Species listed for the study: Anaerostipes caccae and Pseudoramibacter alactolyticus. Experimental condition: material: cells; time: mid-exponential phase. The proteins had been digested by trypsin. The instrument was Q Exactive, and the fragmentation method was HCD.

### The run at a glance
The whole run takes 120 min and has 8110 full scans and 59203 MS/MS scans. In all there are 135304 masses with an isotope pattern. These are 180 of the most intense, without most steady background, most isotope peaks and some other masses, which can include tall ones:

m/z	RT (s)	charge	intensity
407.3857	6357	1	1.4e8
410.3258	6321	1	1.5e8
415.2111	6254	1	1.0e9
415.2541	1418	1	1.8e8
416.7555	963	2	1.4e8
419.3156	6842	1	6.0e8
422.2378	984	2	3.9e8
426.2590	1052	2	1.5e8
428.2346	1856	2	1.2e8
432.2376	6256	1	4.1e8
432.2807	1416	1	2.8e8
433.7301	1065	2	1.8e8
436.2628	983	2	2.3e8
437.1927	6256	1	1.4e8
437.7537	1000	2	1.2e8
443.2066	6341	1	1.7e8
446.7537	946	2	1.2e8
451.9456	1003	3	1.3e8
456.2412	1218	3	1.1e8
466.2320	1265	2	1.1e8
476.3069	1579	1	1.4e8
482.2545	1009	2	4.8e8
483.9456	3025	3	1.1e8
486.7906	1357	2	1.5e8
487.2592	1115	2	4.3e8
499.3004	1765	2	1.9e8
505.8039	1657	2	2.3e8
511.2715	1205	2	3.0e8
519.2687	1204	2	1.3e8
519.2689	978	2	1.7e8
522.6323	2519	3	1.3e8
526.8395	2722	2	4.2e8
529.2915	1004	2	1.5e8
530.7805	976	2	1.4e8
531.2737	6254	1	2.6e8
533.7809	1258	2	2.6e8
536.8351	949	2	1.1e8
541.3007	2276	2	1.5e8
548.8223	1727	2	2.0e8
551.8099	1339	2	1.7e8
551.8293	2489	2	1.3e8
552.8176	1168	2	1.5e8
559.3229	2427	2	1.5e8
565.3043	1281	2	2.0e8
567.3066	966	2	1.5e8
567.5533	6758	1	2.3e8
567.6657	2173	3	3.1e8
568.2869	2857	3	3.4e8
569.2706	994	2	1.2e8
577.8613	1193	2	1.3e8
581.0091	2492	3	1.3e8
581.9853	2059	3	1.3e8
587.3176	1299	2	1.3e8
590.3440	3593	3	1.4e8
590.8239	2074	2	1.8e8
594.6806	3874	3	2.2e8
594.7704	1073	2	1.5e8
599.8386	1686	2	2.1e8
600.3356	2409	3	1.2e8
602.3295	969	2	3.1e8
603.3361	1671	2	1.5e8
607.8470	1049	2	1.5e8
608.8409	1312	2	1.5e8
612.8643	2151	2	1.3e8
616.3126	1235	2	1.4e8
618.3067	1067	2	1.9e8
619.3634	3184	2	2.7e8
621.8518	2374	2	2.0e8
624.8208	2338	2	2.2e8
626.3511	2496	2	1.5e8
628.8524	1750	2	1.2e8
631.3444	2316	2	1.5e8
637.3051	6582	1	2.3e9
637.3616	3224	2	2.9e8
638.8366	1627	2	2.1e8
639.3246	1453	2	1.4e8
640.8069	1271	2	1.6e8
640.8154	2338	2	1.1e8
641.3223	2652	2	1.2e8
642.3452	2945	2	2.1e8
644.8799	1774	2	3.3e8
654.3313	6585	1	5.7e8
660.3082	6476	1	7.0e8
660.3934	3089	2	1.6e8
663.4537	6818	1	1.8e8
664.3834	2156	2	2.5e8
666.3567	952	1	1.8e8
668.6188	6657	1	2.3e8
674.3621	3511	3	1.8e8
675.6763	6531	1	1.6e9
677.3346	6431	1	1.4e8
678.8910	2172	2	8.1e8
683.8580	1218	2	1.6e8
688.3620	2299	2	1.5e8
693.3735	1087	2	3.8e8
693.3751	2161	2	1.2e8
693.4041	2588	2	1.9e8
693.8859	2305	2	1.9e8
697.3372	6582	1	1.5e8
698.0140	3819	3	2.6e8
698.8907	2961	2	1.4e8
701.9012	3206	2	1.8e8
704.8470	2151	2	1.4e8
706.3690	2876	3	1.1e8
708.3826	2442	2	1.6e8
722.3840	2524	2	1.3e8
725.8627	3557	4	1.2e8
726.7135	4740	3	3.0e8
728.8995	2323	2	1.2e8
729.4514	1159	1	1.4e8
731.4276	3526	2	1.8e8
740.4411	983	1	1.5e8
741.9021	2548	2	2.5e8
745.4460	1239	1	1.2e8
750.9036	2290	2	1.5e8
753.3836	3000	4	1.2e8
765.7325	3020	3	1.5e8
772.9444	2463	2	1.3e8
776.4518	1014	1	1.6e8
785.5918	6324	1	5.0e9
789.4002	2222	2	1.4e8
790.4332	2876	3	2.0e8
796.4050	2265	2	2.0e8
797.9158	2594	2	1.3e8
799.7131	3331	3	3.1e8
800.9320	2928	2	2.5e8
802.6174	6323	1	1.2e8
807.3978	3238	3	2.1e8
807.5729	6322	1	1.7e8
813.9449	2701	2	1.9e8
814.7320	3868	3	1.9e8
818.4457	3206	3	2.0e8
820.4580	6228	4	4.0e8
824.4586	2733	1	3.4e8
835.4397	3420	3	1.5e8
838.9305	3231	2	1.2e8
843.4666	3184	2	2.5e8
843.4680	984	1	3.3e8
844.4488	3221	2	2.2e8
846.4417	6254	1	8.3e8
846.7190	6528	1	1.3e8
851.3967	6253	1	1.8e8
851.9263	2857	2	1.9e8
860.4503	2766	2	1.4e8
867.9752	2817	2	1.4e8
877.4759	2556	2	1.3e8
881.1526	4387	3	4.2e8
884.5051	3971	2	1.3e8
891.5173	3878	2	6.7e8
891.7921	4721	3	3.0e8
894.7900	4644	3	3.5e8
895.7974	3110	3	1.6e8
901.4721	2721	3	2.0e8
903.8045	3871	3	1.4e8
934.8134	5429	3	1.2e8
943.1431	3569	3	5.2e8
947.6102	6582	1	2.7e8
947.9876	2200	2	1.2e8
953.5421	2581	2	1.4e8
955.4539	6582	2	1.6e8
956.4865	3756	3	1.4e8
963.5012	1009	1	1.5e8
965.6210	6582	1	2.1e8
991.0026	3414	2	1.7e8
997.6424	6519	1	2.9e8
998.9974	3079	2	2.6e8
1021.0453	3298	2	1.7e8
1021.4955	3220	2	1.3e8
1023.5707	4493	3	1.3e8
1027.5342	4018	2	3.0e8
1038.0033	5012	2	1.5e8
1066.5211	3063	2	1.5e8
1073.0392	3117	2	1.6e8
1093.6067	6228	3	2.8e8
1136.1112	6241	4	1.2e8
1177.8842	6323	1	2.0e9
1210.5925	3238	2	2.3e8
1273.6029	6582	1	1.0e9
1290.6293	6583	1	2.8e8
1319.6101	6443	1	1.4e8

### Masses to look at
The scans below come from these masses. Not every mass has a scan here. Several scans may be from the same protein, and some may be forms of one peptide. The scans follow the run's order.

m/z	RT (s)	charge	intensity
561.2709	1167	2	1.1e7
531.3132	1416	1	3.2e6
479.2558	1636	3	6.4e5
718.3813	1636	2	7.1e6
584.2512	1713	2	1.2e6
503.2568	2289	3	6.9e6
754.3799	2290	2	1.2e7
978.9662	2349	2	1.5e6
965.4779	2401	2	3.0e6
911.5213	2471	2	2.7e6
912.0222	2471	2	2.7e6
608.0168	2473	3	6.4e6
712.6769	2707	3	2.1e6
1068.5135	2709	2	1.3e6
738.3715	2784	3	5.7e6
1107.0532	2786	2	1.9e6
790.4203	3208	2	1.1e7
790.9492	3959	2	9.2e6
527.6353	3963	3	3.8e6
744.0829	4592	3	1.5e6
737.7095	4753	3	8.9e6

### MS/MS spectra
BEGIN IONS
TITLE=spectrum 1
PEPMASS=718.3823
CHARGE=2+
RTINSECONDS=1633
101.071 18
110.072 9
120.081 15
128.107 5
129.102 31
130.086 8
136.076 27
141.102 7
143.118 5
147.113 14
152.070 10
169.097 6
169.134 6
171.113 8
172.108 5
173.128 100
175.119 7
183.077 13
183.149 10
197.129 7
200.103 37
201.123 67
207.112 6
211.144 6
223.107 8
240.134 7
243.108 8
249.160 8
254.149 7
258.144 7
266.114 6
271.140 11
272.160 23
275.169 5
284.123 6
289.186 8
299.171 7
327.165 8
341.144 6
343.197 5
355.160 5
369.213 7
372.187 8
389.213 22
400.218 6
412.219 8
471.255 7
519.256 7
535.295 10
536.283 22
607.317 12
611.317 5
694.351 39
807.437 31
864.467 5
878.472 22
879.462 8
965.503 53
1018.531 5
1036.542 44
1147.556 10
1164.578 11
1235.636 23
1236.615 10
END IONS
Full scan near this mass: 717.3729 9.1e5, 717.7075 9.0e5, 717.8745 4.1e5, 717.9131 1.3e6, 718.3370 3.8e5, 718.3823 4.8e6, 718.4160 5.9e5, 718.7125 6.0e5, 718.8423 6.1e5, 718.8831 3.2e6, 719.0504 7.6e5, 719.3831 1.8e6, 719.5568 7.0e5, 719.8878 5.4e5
Marked peaks: 101.071 is immonium Q | 120.081 is immonium F | 129.102 is y1-H2O | 130.086 is y1-NH3 | 143.118 is VA-CO internal | 147.113 is y1 | 171.113 is VA internal | 172.108 is AQ-CO internal | 173.128 is a2 | 200.103 is AQ internal | 201.123 is b2 | 243.108 is NQ internal | 254.149 is b3-H2O | 258.144 is y2-NH3 | 271.140 is AQA internal | 272.160 is b3 | 275.169 is y2 | 299.171 is VAQ internal | 343.197 is ASAL internal | 372.187 is y3-NH3 | 389.213 is y3 | 400.218 is b4 | 471.255 is b5 | 519.256 is y4-NH3 | 536.283 is y4 | 607.317 is y5 | 611.317 is b7-H2O | 694.351 is y6 | 807.437 is y7 | 878.472 is y8 | 965.503 is y9 | 1018.531 is y10-H2O | 1036.542 is y10 | 1235.636 is y12
Suggested sequence: TVAQASALSAFNQK [confident]
From: Adenylate kinase (adk, E6MHK5)

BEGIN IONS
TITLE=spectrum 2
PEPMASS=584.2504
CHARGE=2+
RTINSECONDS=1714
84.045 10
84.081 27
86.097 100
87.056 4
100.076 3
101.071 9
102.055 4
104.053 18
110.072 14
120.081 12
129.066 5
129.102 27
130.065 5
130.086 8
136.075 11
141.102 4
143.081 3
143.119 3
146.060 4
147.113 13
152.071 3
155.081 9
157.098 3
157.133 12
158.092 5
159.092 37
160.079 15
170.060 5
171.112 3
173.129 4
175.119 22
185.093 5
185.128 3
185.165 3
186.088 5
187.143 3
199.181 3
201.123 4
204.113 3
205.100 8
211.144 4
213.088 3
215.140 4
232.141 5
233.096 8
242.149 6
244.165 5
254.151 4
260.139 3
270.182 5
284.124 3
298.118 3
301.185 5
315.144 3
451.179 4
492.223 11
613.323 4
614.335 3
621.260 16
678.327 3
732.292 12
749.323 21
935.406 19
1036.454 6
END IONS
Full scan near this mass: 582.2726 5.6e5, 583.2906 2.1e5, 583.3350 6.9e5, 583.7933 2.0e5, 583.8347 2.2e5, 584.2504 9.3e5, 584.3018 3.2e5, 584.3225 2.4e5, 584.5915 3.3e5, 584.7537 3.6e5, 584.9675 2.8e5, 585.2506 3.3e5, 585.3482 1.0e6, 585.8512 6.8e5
Marked peaks: 84.045 is immonium E-H2O | 101.071 is immonium Q | 102.055 is immonium E | 104.053 is immonium M | 158.092 is y1-NH3 | 159.092 is immonium W | 175.119 is y1 | 205.100 is a2 | 233.096 is b2 | 492.223 is y4 | 621.260 is y5 | 732.292 is y6-NH3 | 749.323 is y6 | 935.406 is y7 | 1036.454 is y8
Suggested sequence: MTWQEAMDR [confident]
From: Aspartate--tRNA ligase (aspS, E6MEI5)

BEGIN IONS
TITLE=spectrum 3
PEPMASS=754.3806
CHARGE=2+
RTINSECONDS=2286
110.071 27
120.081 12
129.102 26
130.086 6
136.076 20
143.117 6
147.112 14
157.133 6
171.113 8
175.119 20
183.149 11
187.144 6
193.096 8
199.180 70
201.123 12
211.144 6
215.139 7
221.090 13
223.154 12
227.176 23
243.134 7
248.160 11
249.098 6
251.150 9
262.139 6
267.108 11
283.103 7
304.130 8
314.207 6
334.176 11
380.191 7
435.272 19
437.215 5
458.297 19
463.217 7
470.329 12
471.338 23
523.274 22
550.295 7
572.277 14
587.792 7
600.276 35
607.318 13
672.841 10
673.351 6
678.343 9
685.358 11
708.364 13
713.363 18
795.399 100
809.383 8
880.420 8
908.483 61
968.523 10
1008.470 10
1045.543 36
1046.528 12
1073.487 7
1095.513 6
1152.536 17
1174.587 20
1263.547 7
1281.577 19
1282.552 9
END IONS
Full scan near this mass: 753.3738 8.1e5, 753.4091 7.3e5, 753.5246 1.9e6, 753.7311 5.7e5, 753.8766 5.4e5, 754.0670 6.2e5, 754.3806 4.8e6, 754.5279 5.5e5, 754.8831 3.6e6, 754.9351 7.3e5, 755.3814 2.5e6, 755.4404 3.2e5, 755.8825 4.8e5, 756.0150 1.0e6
Marked peaks: 110.071 is immonium H | 120.081 is immonium F | 136.076 is immonium Y | 143.117 is GI-CO internal | 171.113 is GI internal | 175.119 is y1 | 193.096 is a2 | 201.123 is IS internal | 215.139 is IE-CO internal | 221.090 is b2 | 223.154 is HI-CO internal | 243.134 is IE internal | 249.098 is EH-H2O internal | 251.150 is HI internal | 267.108 is EH internal | 334.176 is b3 | 380.191 is IEH internal | 435.272 is y3 | 437.215 is GIEH internal | 463.217 is b4 | 523.274 is y9^2 | 550.295 is y4 | 572.277 is a5 | 587.792 is y10^2 | 600.276 is b5 | 607.318 is y5 | 672.841 is y12^2 | 708.364 is y6 | 713.363 is b6 | 795.399 is y7 | 908.483 is y8 | 1045.543 is y9 | 1073.487 is b10 | 1174.587 is y10
Suggested sequence: YGIEHISTGDLFR [confident]
From: Adenylate kinase (adk, E6MHK5)

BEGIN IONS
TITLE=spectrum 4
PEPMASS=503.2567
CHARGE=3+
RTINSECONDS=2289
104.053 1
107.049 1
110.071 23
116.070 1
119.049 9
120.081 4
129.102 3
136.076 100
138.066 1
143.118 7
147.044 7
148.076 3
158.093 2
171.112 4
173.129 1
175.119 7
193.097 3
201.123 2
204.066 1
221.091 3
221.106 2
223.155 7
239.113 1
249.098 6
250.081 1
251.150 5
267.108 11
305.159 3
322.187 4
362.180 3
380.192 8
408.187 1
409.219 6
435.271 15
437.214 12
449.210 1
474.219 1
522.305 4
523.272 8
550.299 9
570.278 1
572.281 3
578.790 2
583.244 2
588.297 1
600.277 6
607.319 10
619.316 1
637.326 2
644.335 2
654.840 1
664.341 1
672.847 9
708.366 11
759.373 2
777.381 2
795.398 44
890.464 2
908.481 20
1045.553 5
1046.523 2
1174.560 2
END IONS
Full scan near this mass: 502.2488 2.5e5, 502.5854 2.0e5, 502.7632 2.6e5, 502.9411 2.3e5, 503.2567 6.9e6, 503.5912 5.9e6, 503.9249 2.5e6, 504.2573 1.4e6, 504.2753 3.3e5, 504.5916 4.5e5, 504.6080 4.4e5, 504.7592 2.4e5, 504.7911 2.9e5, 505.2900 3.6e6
Same neutral mass as scan 3, at another charge and at about the same time. The peaks in common include scan 3's y3, y4, y5, y6, y7, y8, y9^2 and y12^2.
Marked peaks: 110.071 is immonium H | 120.081 is immonium F | 136.076 is immonium Y | 143.118 is GI-CO internal | 158.093 is y1-NH3 | 171.112 is GI internal | 173.129 is IS-CO internal | 175.119 is y1 | 193.097 is a2 | 201.123 is IS internal | 221.091 is b2 | 223.155 is HI-CO internal | 239.113 is EH-CO internal | 249.098 is EH-H2O internal | 251.150 is HI internal | 267.108 is EH internal | 305.159 is y2-NH3 | 322.187 is y2 | 362.180 is IEH-H2O internal | 380.192 is IEH internal | 435.271 is y3 | 437.214 is GIEH internal | 523.272 is y9^2 | 550.299 is y4 | 572.281 is a5 | 578.790 is y10-H2O^2 | 600.277 is b5 | 607.319 is y5 | 644.335 is y11^2 | 664.341 is y12-NH3^2 | 672.847 is y12^2 | 708.366 is y6 | 777.381 is y7-H2O | 795.398 is y7 | 890.464 is y8-H2O | 908.481 is y8
Suggested sequence: YGIEHISTGDLFR [confident]
From: Adenylate kinase (adk, E6MHK5)

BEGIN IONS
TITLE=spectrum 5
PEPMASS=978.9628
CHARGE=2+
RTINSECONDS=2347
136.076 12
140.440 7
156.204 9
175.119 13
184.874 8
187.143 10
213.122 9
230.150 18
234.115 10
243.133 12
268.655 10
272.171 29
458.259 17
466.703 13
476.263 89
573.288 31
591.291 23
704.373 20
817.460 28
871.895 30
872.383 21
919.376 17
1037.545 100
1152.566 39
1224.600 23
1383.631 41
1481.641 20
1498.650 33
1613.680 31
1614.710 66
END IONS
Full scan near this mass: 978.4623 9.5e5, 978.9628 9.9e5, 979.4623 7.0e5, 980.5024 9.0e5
Marked peaks: 136.076 is immonium Y | 175.119 is y1 | 187.143 is a2 | 230.150 is TK internal | 272.171 is y2 | 458.259 is b4 | 476.263 is y4 | 573.288 is b5 | 591.291 is y5 | 704.373 is y6 | 817.460 is y7 | 919.376 is b8 | 1037.545 is y9 | 1152.566 is y10 | 1383.631 is y12 | 1481.641 is y13-NH3 | 1498.650 is y13 | 1613.680 is y14
Suggested sequence: ITKDDC[Carbamidomethyl]ADGYLLDGFPR isolated at M+1 [confident]
From: Adenylate kinase (adk, E6MHK5)

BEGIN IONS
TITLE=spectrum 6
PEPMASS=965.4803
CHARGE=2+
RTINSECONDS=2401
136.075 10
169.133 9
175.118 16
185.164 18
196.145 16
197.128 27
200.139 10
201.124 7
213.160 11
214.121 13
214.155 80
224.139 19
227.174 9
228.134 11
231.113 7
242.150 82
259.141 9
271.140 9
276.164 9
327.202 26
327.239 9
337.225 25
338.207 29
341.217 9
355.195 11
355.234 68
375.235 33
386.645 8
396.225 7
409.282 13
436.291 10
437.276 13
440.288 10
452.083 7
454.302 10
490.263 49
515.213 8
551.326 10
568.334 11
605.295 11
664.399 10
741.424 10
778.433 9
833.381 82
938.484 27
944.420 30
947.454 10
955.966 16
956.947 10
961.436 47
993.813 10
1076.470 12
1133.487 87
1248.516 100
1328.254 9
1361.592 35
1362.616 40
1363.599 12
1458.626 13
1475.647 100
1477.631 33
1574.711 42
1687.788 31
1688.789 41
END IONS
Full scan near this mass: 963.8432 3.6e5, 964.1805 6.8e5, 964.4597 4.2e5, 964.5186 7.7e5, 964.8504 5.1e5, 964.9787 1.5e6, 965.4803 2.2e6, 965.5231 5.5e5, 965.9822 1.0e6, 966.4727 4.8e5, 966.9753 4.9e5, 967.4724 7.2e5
Marked peaks: 175.118 is y1 | 185.164 is LV-CO internal | 200.139 is NI-CO internal | 201.124 is VT internal | 213.160 is LV internal | 214.121 is VN internal | 214.155 is a2 | 224.139 is b2-H2O | 227.174 is IL internal | 228.134 is NI internal | 242.150 is b2 | 259.141 is y2-NH3 | 276.164 is y2 | 327.202 is LVN internal | 327.239 is a3 | 337.225 is b3-H2O | 338.207 is b3-NH3 | 355.234 is b3 | 375.235 is y3 | 436.291 is b4-H2O | 437.276 is b4-NH3 | 440.288 is ILVN internal | 454.302 is b4 | 490.263 is y4 | 551.326 is b5-NH3 | 605.295 is y5 | 664.399 is b6-NH3 | 833.381 is y7 | 944.420 is y8-NH3 | 955.966 is precursor-H2O^2 | 961.436 is y8 | 1076.470 is y9 | 1133.487 is y10 | 1248.516 is y11 | 1361.592 is y12 | 1458.626 is y13-NH3 | 1475.647 is y13 | 1574.711 is y14 | 1687.788 is y15 | 1688.789 is y15+i
Suggested sequence: QILVNIDGDQPMDDVTR isolated at M+1 [confident]
From: Adenylate kinase (adk, E6MHK5)

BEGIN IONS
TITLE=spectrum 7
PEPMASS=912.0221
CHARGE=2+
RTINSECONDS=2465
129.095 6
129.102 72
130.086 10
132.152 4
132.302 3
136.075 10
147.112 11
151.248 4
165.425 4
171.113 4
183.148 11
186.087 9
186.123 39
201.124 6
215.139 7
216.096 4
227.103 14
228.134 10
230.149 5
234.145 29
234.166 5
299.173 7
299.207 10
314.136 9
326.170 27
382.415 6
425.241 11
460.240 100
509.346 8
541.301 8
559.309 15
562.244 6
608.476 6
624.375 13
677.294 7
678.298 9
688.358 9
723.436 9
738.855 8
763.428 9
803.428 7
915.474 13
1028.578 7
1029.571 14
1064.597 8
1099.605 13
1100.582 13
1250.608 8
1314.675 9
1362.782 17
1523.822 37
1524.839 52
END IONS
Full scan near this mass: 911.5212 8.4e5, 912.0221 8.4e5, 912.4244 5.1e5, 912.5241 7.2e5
Marked peaks: 129.102 is y1-H2O | 130.086 is y1-NH3 | 147.112 is y1 | 171.113 is b2 | 186.123 is GK internal | 227.103 is PE internal | 228.134 is LN internal | 234.145 is y2 | 299.173 is ALN internal | 299.207 is b3 | 314.136 is PES internal | 326.170 is PLD internal | 425.241 is PLDV internal | 460.240 is y4 | 509.346 is b5 | 541.301 is y5-H2O | 559.309 is y5 | 624.375 is b6 | 688.358 is y6 | 723.436 is b7 | 915.474 is y8 | 1028.578 is y9 | 1099.605 is y10 | 1362.782 is b13 | 1523.822 is y14
Suggested sequence: IGKPLDVALNIEVPESK isolated at M+1 [confident]
From: Adenylate kinase (adk, E6MHK5)

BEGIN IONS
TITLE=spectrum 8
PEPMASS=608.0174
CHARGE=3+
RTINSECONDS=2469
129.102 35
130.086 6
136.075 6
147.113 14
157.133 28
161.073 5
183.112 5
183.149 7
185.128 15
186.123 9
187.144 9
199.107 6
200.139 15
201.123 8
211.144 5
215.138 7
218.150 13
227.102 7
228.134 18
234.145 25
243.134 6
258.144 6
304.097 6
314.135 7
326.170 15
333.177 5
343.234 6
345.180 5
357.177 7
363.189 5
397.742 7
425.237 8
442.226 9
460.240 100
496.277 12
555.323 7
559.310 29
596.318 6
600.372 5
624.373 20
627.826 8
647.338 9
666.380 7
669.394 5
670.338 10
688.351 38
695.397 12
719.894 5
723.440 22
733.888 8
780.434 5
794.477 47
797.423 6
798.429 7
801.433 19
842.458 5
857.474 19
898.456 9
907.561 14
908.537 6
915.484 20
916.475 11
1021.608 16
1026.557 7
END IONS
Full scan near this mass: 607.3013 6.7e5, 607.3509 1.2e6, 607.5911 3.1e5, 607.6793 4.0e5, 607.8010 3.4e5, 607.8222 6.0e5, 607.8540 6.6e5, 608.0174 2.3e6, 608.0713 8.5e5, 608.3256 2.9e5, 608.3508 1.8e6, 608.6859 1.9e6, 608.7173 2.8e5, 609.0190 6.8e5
Marked peaks: 129.102 is y1-H2O | 130.086 is y1-NH3 | 147.113 is y1 | 157.133 is AL-CO internal | 183.149 is PL-CO internal | 185.128 is AL internal | 186.123 is GK internal | 199.107 is PE-CO internal | 200.139 is LN-CO internal | 211.144 is PL internal | 215.138 is IE-CO internal | 227.102 is PE internal | 228.134 is LN internal | 234.145 is y2 | 243.134 is IE internal | 314.135 is PES internal | 326.170 is PLD internal | 345.180 is y3-H2O | 357.177 is NIE internal | 363.189 is y3 | 397.742 is b8^2 | 425.237 is PLDV internal | 442.226 is y4-H2O | 460.240 is y4 | 496.277 is PLDVA internal | 559.310 is y5 | 624.373 is b6 | 670.338 is y6-H2O | 688.351 is y6 | 723.440 is b7 | 794.477 is b8 | 801.433 is y7 | 898.456 is y8-NH3 | 907.561 is b9 | 915.484 is y8 | 1021.608 is b10
Suggested sequence: IGKPLDVALNIEVPESK [confident]
From: Adenylate kinase (adk, E6MHK5)

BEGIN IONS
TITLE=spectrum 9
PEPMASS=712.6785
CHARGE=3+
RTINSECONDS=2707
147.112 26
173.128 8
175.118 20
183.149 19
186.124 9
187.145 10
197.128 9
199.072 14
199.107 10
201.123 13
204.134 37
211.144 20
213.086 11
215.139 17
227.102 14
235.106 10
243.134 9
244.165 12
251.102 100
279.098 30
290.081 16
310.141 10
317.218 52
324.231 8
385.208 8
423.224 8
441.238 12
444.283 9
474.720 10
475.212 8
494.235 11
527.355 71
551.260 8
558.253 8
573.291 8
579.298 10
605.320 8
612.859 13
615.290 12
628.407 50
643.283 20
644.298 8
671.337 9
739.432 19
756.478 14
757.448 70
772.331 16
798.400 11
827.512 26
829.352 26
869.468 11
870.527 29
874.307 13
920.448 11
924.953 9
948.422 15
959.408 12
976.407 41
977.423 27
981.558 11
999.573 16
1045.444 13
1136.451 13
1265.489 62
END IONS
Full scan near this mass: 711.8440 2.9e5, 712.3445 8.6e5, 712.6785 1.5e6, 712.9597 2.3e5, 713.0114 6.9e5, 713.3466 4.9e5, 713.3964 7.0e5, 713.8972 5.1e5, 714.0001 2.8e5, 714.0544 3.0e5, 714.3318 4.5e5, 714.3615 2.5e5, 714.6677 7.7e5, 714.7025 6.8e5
Marked peaks: 147.112 is y1 | 183.149 is PI-CO internal | 186.124 is y2-H2O | 199.107 is TP internal | 204.134 is y2 | 211.144 is PI internal | 215.139 is EI-CO internal | 243.134 is EI internal | 251.102 is a2 | 279.098 is b2 | 290.081 is C[Carbamidomethyl]E internal | 317.218 is y3 | 324.231 is PIL internal | 494.235 is LNHE internal | 527.355 is y5 | 615.290 is a5 | 628.407 is y6 | 643.283 is b5 | 739.432 is y7-H2O | 757.448 is y7 | 772.331 is b6 | 829.352 is b7 | 870.527 is y8 | 920.448 is y16-NH3^2 | 948.422 is a8 | 976.407 is b8 | 981.558 is y9-H2O | 999.573 is y9 | 1136.451 is b9 | 1265.489 is b10
Suggested sequence: DYLNHEGFC[Carbamidomethyl]EIETPILGK isolated at M+1 [confident]
From: Aspartate--tRNA ligase (aspS, E6MEI5)

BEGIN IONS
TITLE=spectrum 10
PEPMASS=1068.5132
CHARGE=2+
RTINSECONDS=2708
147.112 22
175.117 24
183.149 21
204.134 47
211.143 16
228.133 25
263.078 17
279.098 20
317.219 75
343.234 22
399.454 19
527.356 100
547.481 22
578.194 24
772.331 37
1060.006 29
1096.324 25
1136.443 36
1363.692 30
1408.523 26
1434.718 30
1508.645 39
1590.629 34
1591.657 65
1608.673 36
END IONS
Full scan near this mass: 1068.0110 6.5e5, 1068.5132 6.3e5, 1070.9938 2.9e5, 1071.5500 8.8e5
Marked peaks: 147.112 is y1 | 183.149 is PI-CO internal | 204.134 is y2 | 211.143 is PI internal | 228.133 is LN internal | 279.098 is b2 | 317.219 is y3 | 527.356 is y5 | 772.331 is b6 | 1136.443 is b9 | 1363.692 is y12 | 1591.657 is b13-NH3 | 1608.673 is b13
Suggested sequence: DYLNHEGFC[Carbamidomethyl]EIETPILGK isolated at M+1 [fairly confident]
From: Aspartate--tRNA ligase (aspS, E6MEI5)

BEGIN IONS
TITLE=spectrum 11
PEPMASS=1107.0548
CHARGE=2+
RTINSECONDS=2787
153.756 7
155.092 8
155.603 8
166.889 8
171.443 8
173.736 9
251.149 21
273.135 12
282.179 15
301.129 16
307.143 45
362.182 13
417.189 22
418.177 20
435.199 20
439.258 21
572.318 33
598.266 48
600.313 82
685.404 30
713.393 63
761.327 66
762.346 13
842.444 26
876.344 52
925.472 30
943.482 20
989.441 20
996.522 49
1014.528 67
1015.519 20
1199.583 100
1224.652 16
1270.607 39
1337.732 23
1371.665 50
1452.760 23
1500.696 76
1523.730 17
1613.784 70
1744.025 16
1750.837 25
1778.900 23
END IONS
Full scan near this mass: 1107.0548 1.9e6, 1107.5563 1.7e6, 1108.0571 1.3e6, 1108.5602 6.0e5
Marked peaks: 251.149 is HL internal | 273.135 is YH-CO internal | 282.179 is b3-H2O | 301.129 is YH internal | 307.143 is y2 | 417.189 is y3-H2O | 418.177 is y3-NH3 | 435.199 is y3 | 572.318 is a5 | 598.266 is y4 | 600.313 is b5 | 685.404 is a6 | 713.393 is b6 | 761.327 is y5 | 842.444 is b7 | 876.344 is y6 | 925.472 is b8-H2O | 943.482 is b8 | 989.441 is y7 | 996.522 is b9-H2O | 1014.528 is b9 | 1199.583 is y9 | 1224.652 is b11 | 1270.607 is y10 | 1337.732 is b12 | 1371.665 is y11 | 1452.760 is b13 | 1500.696 is y12 | 1613.784 is y13 | 1750.837 is y14 | 1778.900 is b15
Suggested sequence: LSVYHLETAPLIDYYQC[Carbamidomethyl]K [confident]
From: Adenylate kinase (adk, E6MHK5)

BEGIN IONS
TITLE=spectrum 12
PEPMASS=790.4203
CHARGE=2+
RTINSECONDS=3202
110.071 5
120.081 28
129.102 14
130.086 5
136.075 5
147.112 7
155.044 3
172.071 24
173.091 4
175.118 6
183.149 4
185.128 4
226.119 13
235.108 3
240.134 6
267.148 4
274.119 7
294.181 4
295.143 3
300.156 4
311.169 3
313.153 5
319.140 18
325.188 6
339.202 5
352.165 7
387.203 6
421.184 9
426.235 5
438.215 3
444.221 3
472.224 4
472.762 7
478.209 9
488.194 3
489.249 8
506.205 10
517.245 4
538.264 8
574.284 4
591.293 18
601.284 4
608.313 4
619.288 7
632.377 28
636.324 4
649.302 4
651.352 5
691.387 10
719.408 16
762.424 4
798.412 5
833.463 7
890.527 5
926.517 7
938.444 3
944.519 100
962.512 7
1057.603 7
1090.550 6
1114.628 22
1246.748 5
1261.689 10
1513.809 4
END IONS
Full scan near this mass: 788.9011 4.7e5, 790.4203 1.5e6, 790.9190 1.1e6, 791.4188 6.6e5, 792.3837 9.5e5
Marked peaks: 120.081 is immonium F | 129.102 is y1-H2O | 130.086 is y1-NH3 | 147.112 is y1 | 155.044 is b2-NH3 | 172.071 is b2 | 226.119 is PQ internal | 267.148 is FF-CO internal | 294.181 is y2 | 295.143 is FF internal | 313.153 is PQS internal | 319.140 is b3 | 339.202 is LPQ internal | 352.165 is FFG internal | 426.235 is LPQS internal | 472.762 is y8^2 | 506.205 is b5-NH3 | 538.264 is PQSPQ internal | 619.288 is b6-NH3 | 632.377 is y5 | 719.408 is y6 | 926.517 is y8-H2O | 944.519 is y8 | 1057.603 is y9 | 1114.628 is y10 | 1261.689 is y11
Suggested sequence: GNFFGLPQSPQLFK [confident]
From: Aspartate--tRNA ligase (aspS, E6MEI5)

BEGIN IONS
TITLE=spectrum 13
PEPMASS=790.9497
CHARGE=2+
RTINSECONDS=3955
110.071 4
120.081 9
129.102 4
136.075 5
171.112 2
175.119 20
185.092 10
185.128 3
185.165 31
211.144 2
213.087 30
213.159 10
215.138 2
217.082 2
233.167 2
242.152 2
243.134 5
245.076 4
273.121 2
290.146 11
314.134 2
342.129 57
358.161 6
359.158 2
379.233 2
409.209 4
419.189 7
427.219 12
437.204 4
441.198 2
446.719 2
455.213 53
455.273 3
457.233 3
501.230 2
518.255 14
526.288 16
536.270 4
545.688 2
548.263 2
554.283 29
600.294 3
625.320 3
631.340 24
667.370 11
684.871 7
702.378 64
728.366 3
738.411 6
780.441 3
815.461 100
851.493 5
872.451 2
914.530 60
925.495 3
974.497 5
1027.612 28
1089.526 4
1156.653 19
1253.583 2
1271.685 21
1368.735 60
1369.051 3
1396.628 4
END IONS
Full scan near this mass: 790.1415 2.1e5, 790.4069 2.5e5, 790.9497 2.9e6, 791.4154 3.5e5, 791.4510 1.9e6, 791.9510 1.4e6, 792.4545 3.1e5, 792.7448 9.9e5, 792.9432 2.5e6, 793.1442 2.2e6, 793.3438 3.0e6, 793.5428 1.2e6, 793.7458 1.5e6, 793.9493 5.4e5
Marked peaks: 175.119 is y1 | 185.092 is PD-CO internal | 185.128 is IA internal | 185.165 is a2 | 213.087 is PD internal | 213.159 is b2 | 215.138 is EL-CO internal | 217.082 is DE-CO internal | 243.134 is EL internal | 245.076 is DE internal | 273.121 is y2-NH3 | 290.146 is y2 | 342.129 is PDE internal | 358.161 is DEL internal | 419.189 is y3 | 441.198 is VPDE internal | 455.213 is PDEL internal | 501.230 is y4-NH3 | 518.255 is y4 | 526.288 is a5 | 536.270 is b5-H2O | 554.283 is b5 | 631.340 is y5 | 667.370 is b6 | 684.871 is y12^2 | 702.378 is y6 | 815.461 is y7 | 914.530 is y8 | 1027.612 is y9 | 1156.653 is y10 | 1271.685 is y11 | 1368.735 is y12
Suggested sequence: LVPDELVIALVEDR [confident]
From: Adenylate kinase (adk, E6MHK5)

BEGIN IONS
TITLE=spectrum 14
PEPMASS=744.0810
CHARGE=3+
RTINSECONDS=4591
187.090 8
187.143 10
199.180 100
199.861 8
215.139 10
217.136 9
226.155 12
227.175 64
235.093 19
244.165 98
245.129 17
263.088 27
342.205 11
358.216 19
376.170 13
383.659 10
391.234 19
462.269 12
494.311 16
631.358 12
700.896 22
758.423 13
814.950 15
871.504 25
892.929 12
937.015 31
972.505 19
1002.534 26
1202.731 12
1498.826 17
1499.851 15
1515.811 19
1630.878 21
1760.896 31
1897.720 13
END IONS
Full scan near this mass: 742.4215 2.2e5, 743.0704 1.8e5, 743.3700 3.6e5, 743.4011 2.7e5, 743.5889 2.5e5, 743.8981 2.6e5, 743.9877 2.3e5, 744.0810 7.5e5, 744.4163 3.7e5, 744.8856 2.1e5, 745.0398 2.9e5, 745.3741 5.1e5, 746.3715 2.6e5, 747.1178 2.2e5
Marked peaks: 199.180 is a2 | 217.136 is IM-CO internal | 226.155 is y2-H2O | 227.175 is b2 | 235.093 is MM-CO internal | 244.165 is y2 | 245.129 is IM internal | 263.088 is MM internal | 358.216 is b3 | 376.170 is IMM internal | 391.234 is y3 | 462.269 is y4 | 700.896 is y12^2 | 814.950 is y14^2 | 871.504 is y15^2 | 937.015 is y16^2 | 1002.534 is y17^2 | 1515.811 is y13
Suggested sequence: LIMMLLDLDNIRDVIAFPK [confident]
From: Aspartate--tRNA ligase (aspS, E6MEI5)

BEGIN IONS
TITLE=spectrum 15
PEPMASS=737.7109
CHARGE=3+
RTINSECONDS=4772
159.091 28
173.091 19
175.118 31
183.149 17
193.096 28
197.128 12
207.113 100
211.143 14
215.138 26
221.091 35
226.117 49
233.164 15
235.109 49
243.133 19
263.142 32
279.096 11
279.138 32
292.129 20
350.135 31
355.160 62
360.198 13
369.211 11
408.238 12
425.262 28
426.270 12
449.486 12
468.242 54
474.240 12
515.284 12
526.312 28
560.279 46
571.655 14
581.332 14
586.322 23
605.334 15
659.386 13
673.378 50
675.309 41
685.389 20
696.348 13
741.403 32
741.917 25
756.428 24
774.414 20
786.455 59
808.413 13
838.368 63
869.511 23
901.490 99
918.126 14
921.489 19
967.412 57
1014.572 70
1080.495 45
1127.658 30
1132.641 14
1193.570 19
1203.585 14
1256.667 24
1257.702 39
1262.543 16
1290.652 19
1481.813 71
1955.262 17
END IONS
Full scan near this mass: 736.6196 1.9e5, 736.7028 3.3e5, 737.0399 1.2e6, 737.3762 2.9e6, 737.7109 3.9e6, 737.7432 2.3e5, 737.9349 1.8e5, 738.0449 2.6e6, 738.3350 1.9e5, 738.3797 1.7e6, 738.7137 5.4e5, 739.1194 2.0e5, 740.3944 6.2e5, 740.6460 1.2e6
Marked peaks: 159.091 is immonium W | 175.118 is y1 | 233.164 is a2 | 350.135 is YDA internal | 360.198 is y3 | 560.279 is y5 | 659.386 is b5 | 675.309 is y6 | 774.414 is b6 | 838.368 is y7 | 921.489 is b7 | 967.412 is y8 | 1080.495 is y9 | 1193.570 is y10 | 1290.652 is y11
Suggested sequence: FLWVIDFPLLEYDAEQGR [confident]
From: Aspartate--tRNA ligase (aspS, E6MEI5)

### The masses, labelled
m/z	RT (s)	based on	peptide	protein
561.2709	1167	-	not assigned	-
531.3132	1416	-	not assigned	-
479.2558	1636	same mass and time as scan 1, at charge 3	TVAQASALSAFNQK	adk
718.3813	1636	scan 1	TVAQASALSAFNQK	adk
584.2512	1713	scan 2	MTWQEAMDR	aspS
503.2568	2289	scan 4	YGIEHISTGDLFR	adk
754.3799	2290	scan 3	YGIEHISTGDLFR	adk
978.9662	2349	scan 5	ITKDDC[Carbamidomethyl]ADGYLLDGFPR isolated at M+1	adk
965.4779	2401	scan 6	QILVNIDGDQPMDDVTR isolated at M+1	adk
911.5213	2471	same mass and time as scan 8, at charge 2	IGKPLDVALNIEVPESK	adk
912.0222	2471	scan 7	IGKPLDVALNIEVPESK isolated at M+1	adk
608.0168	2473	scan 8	IGKPLDVALNIEVPESK	adk
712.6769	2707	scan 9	DYLNHEGFC[Carbamidomethyl]EIETPILGK isolated at M+1	aspS
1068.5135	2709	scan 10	DYLNHEGFC[Carbamidomethyl]EIETPILGK isolated at M+1	aspS
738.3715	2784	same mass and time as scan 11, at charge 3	LSVYHLETAPLIDYYQC[Carbamidomethyl]K	adk
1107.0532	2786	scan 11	LSVYHLETAPLIDYYQC[Carbamidomethyl]K	adk
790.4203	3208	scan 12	GNFFGLPQSPQLFK	aspS
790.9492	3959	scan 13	LVPDELVIALVEDR	adk
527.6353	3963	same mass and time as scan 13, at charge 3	LVPDELVIALVEDR	adk
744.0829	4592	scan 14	LIMMLLDLDNIRDVIAFPK	aspS
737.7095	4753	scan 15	FLWVIDFPLLEYDAEQGR	aspS

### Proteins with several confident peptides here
- Scans 1, 3, 4, 5, 6, 7, 8, 11 and 13: 7 peptides of Adenylate kinase (adk, E6MHK5). These scans cover residues 32-44, 66-127 and 180-214 of its 224 residues.
- Scans 2, 9, 10, 12, 14 and 15: 5 peptides of Aspartate--tRNA ligase (aspS, E6MEI5). These scans cover residues 158-175, 193-206, 279-287, 431-448 and 543-561 of its 593 residues.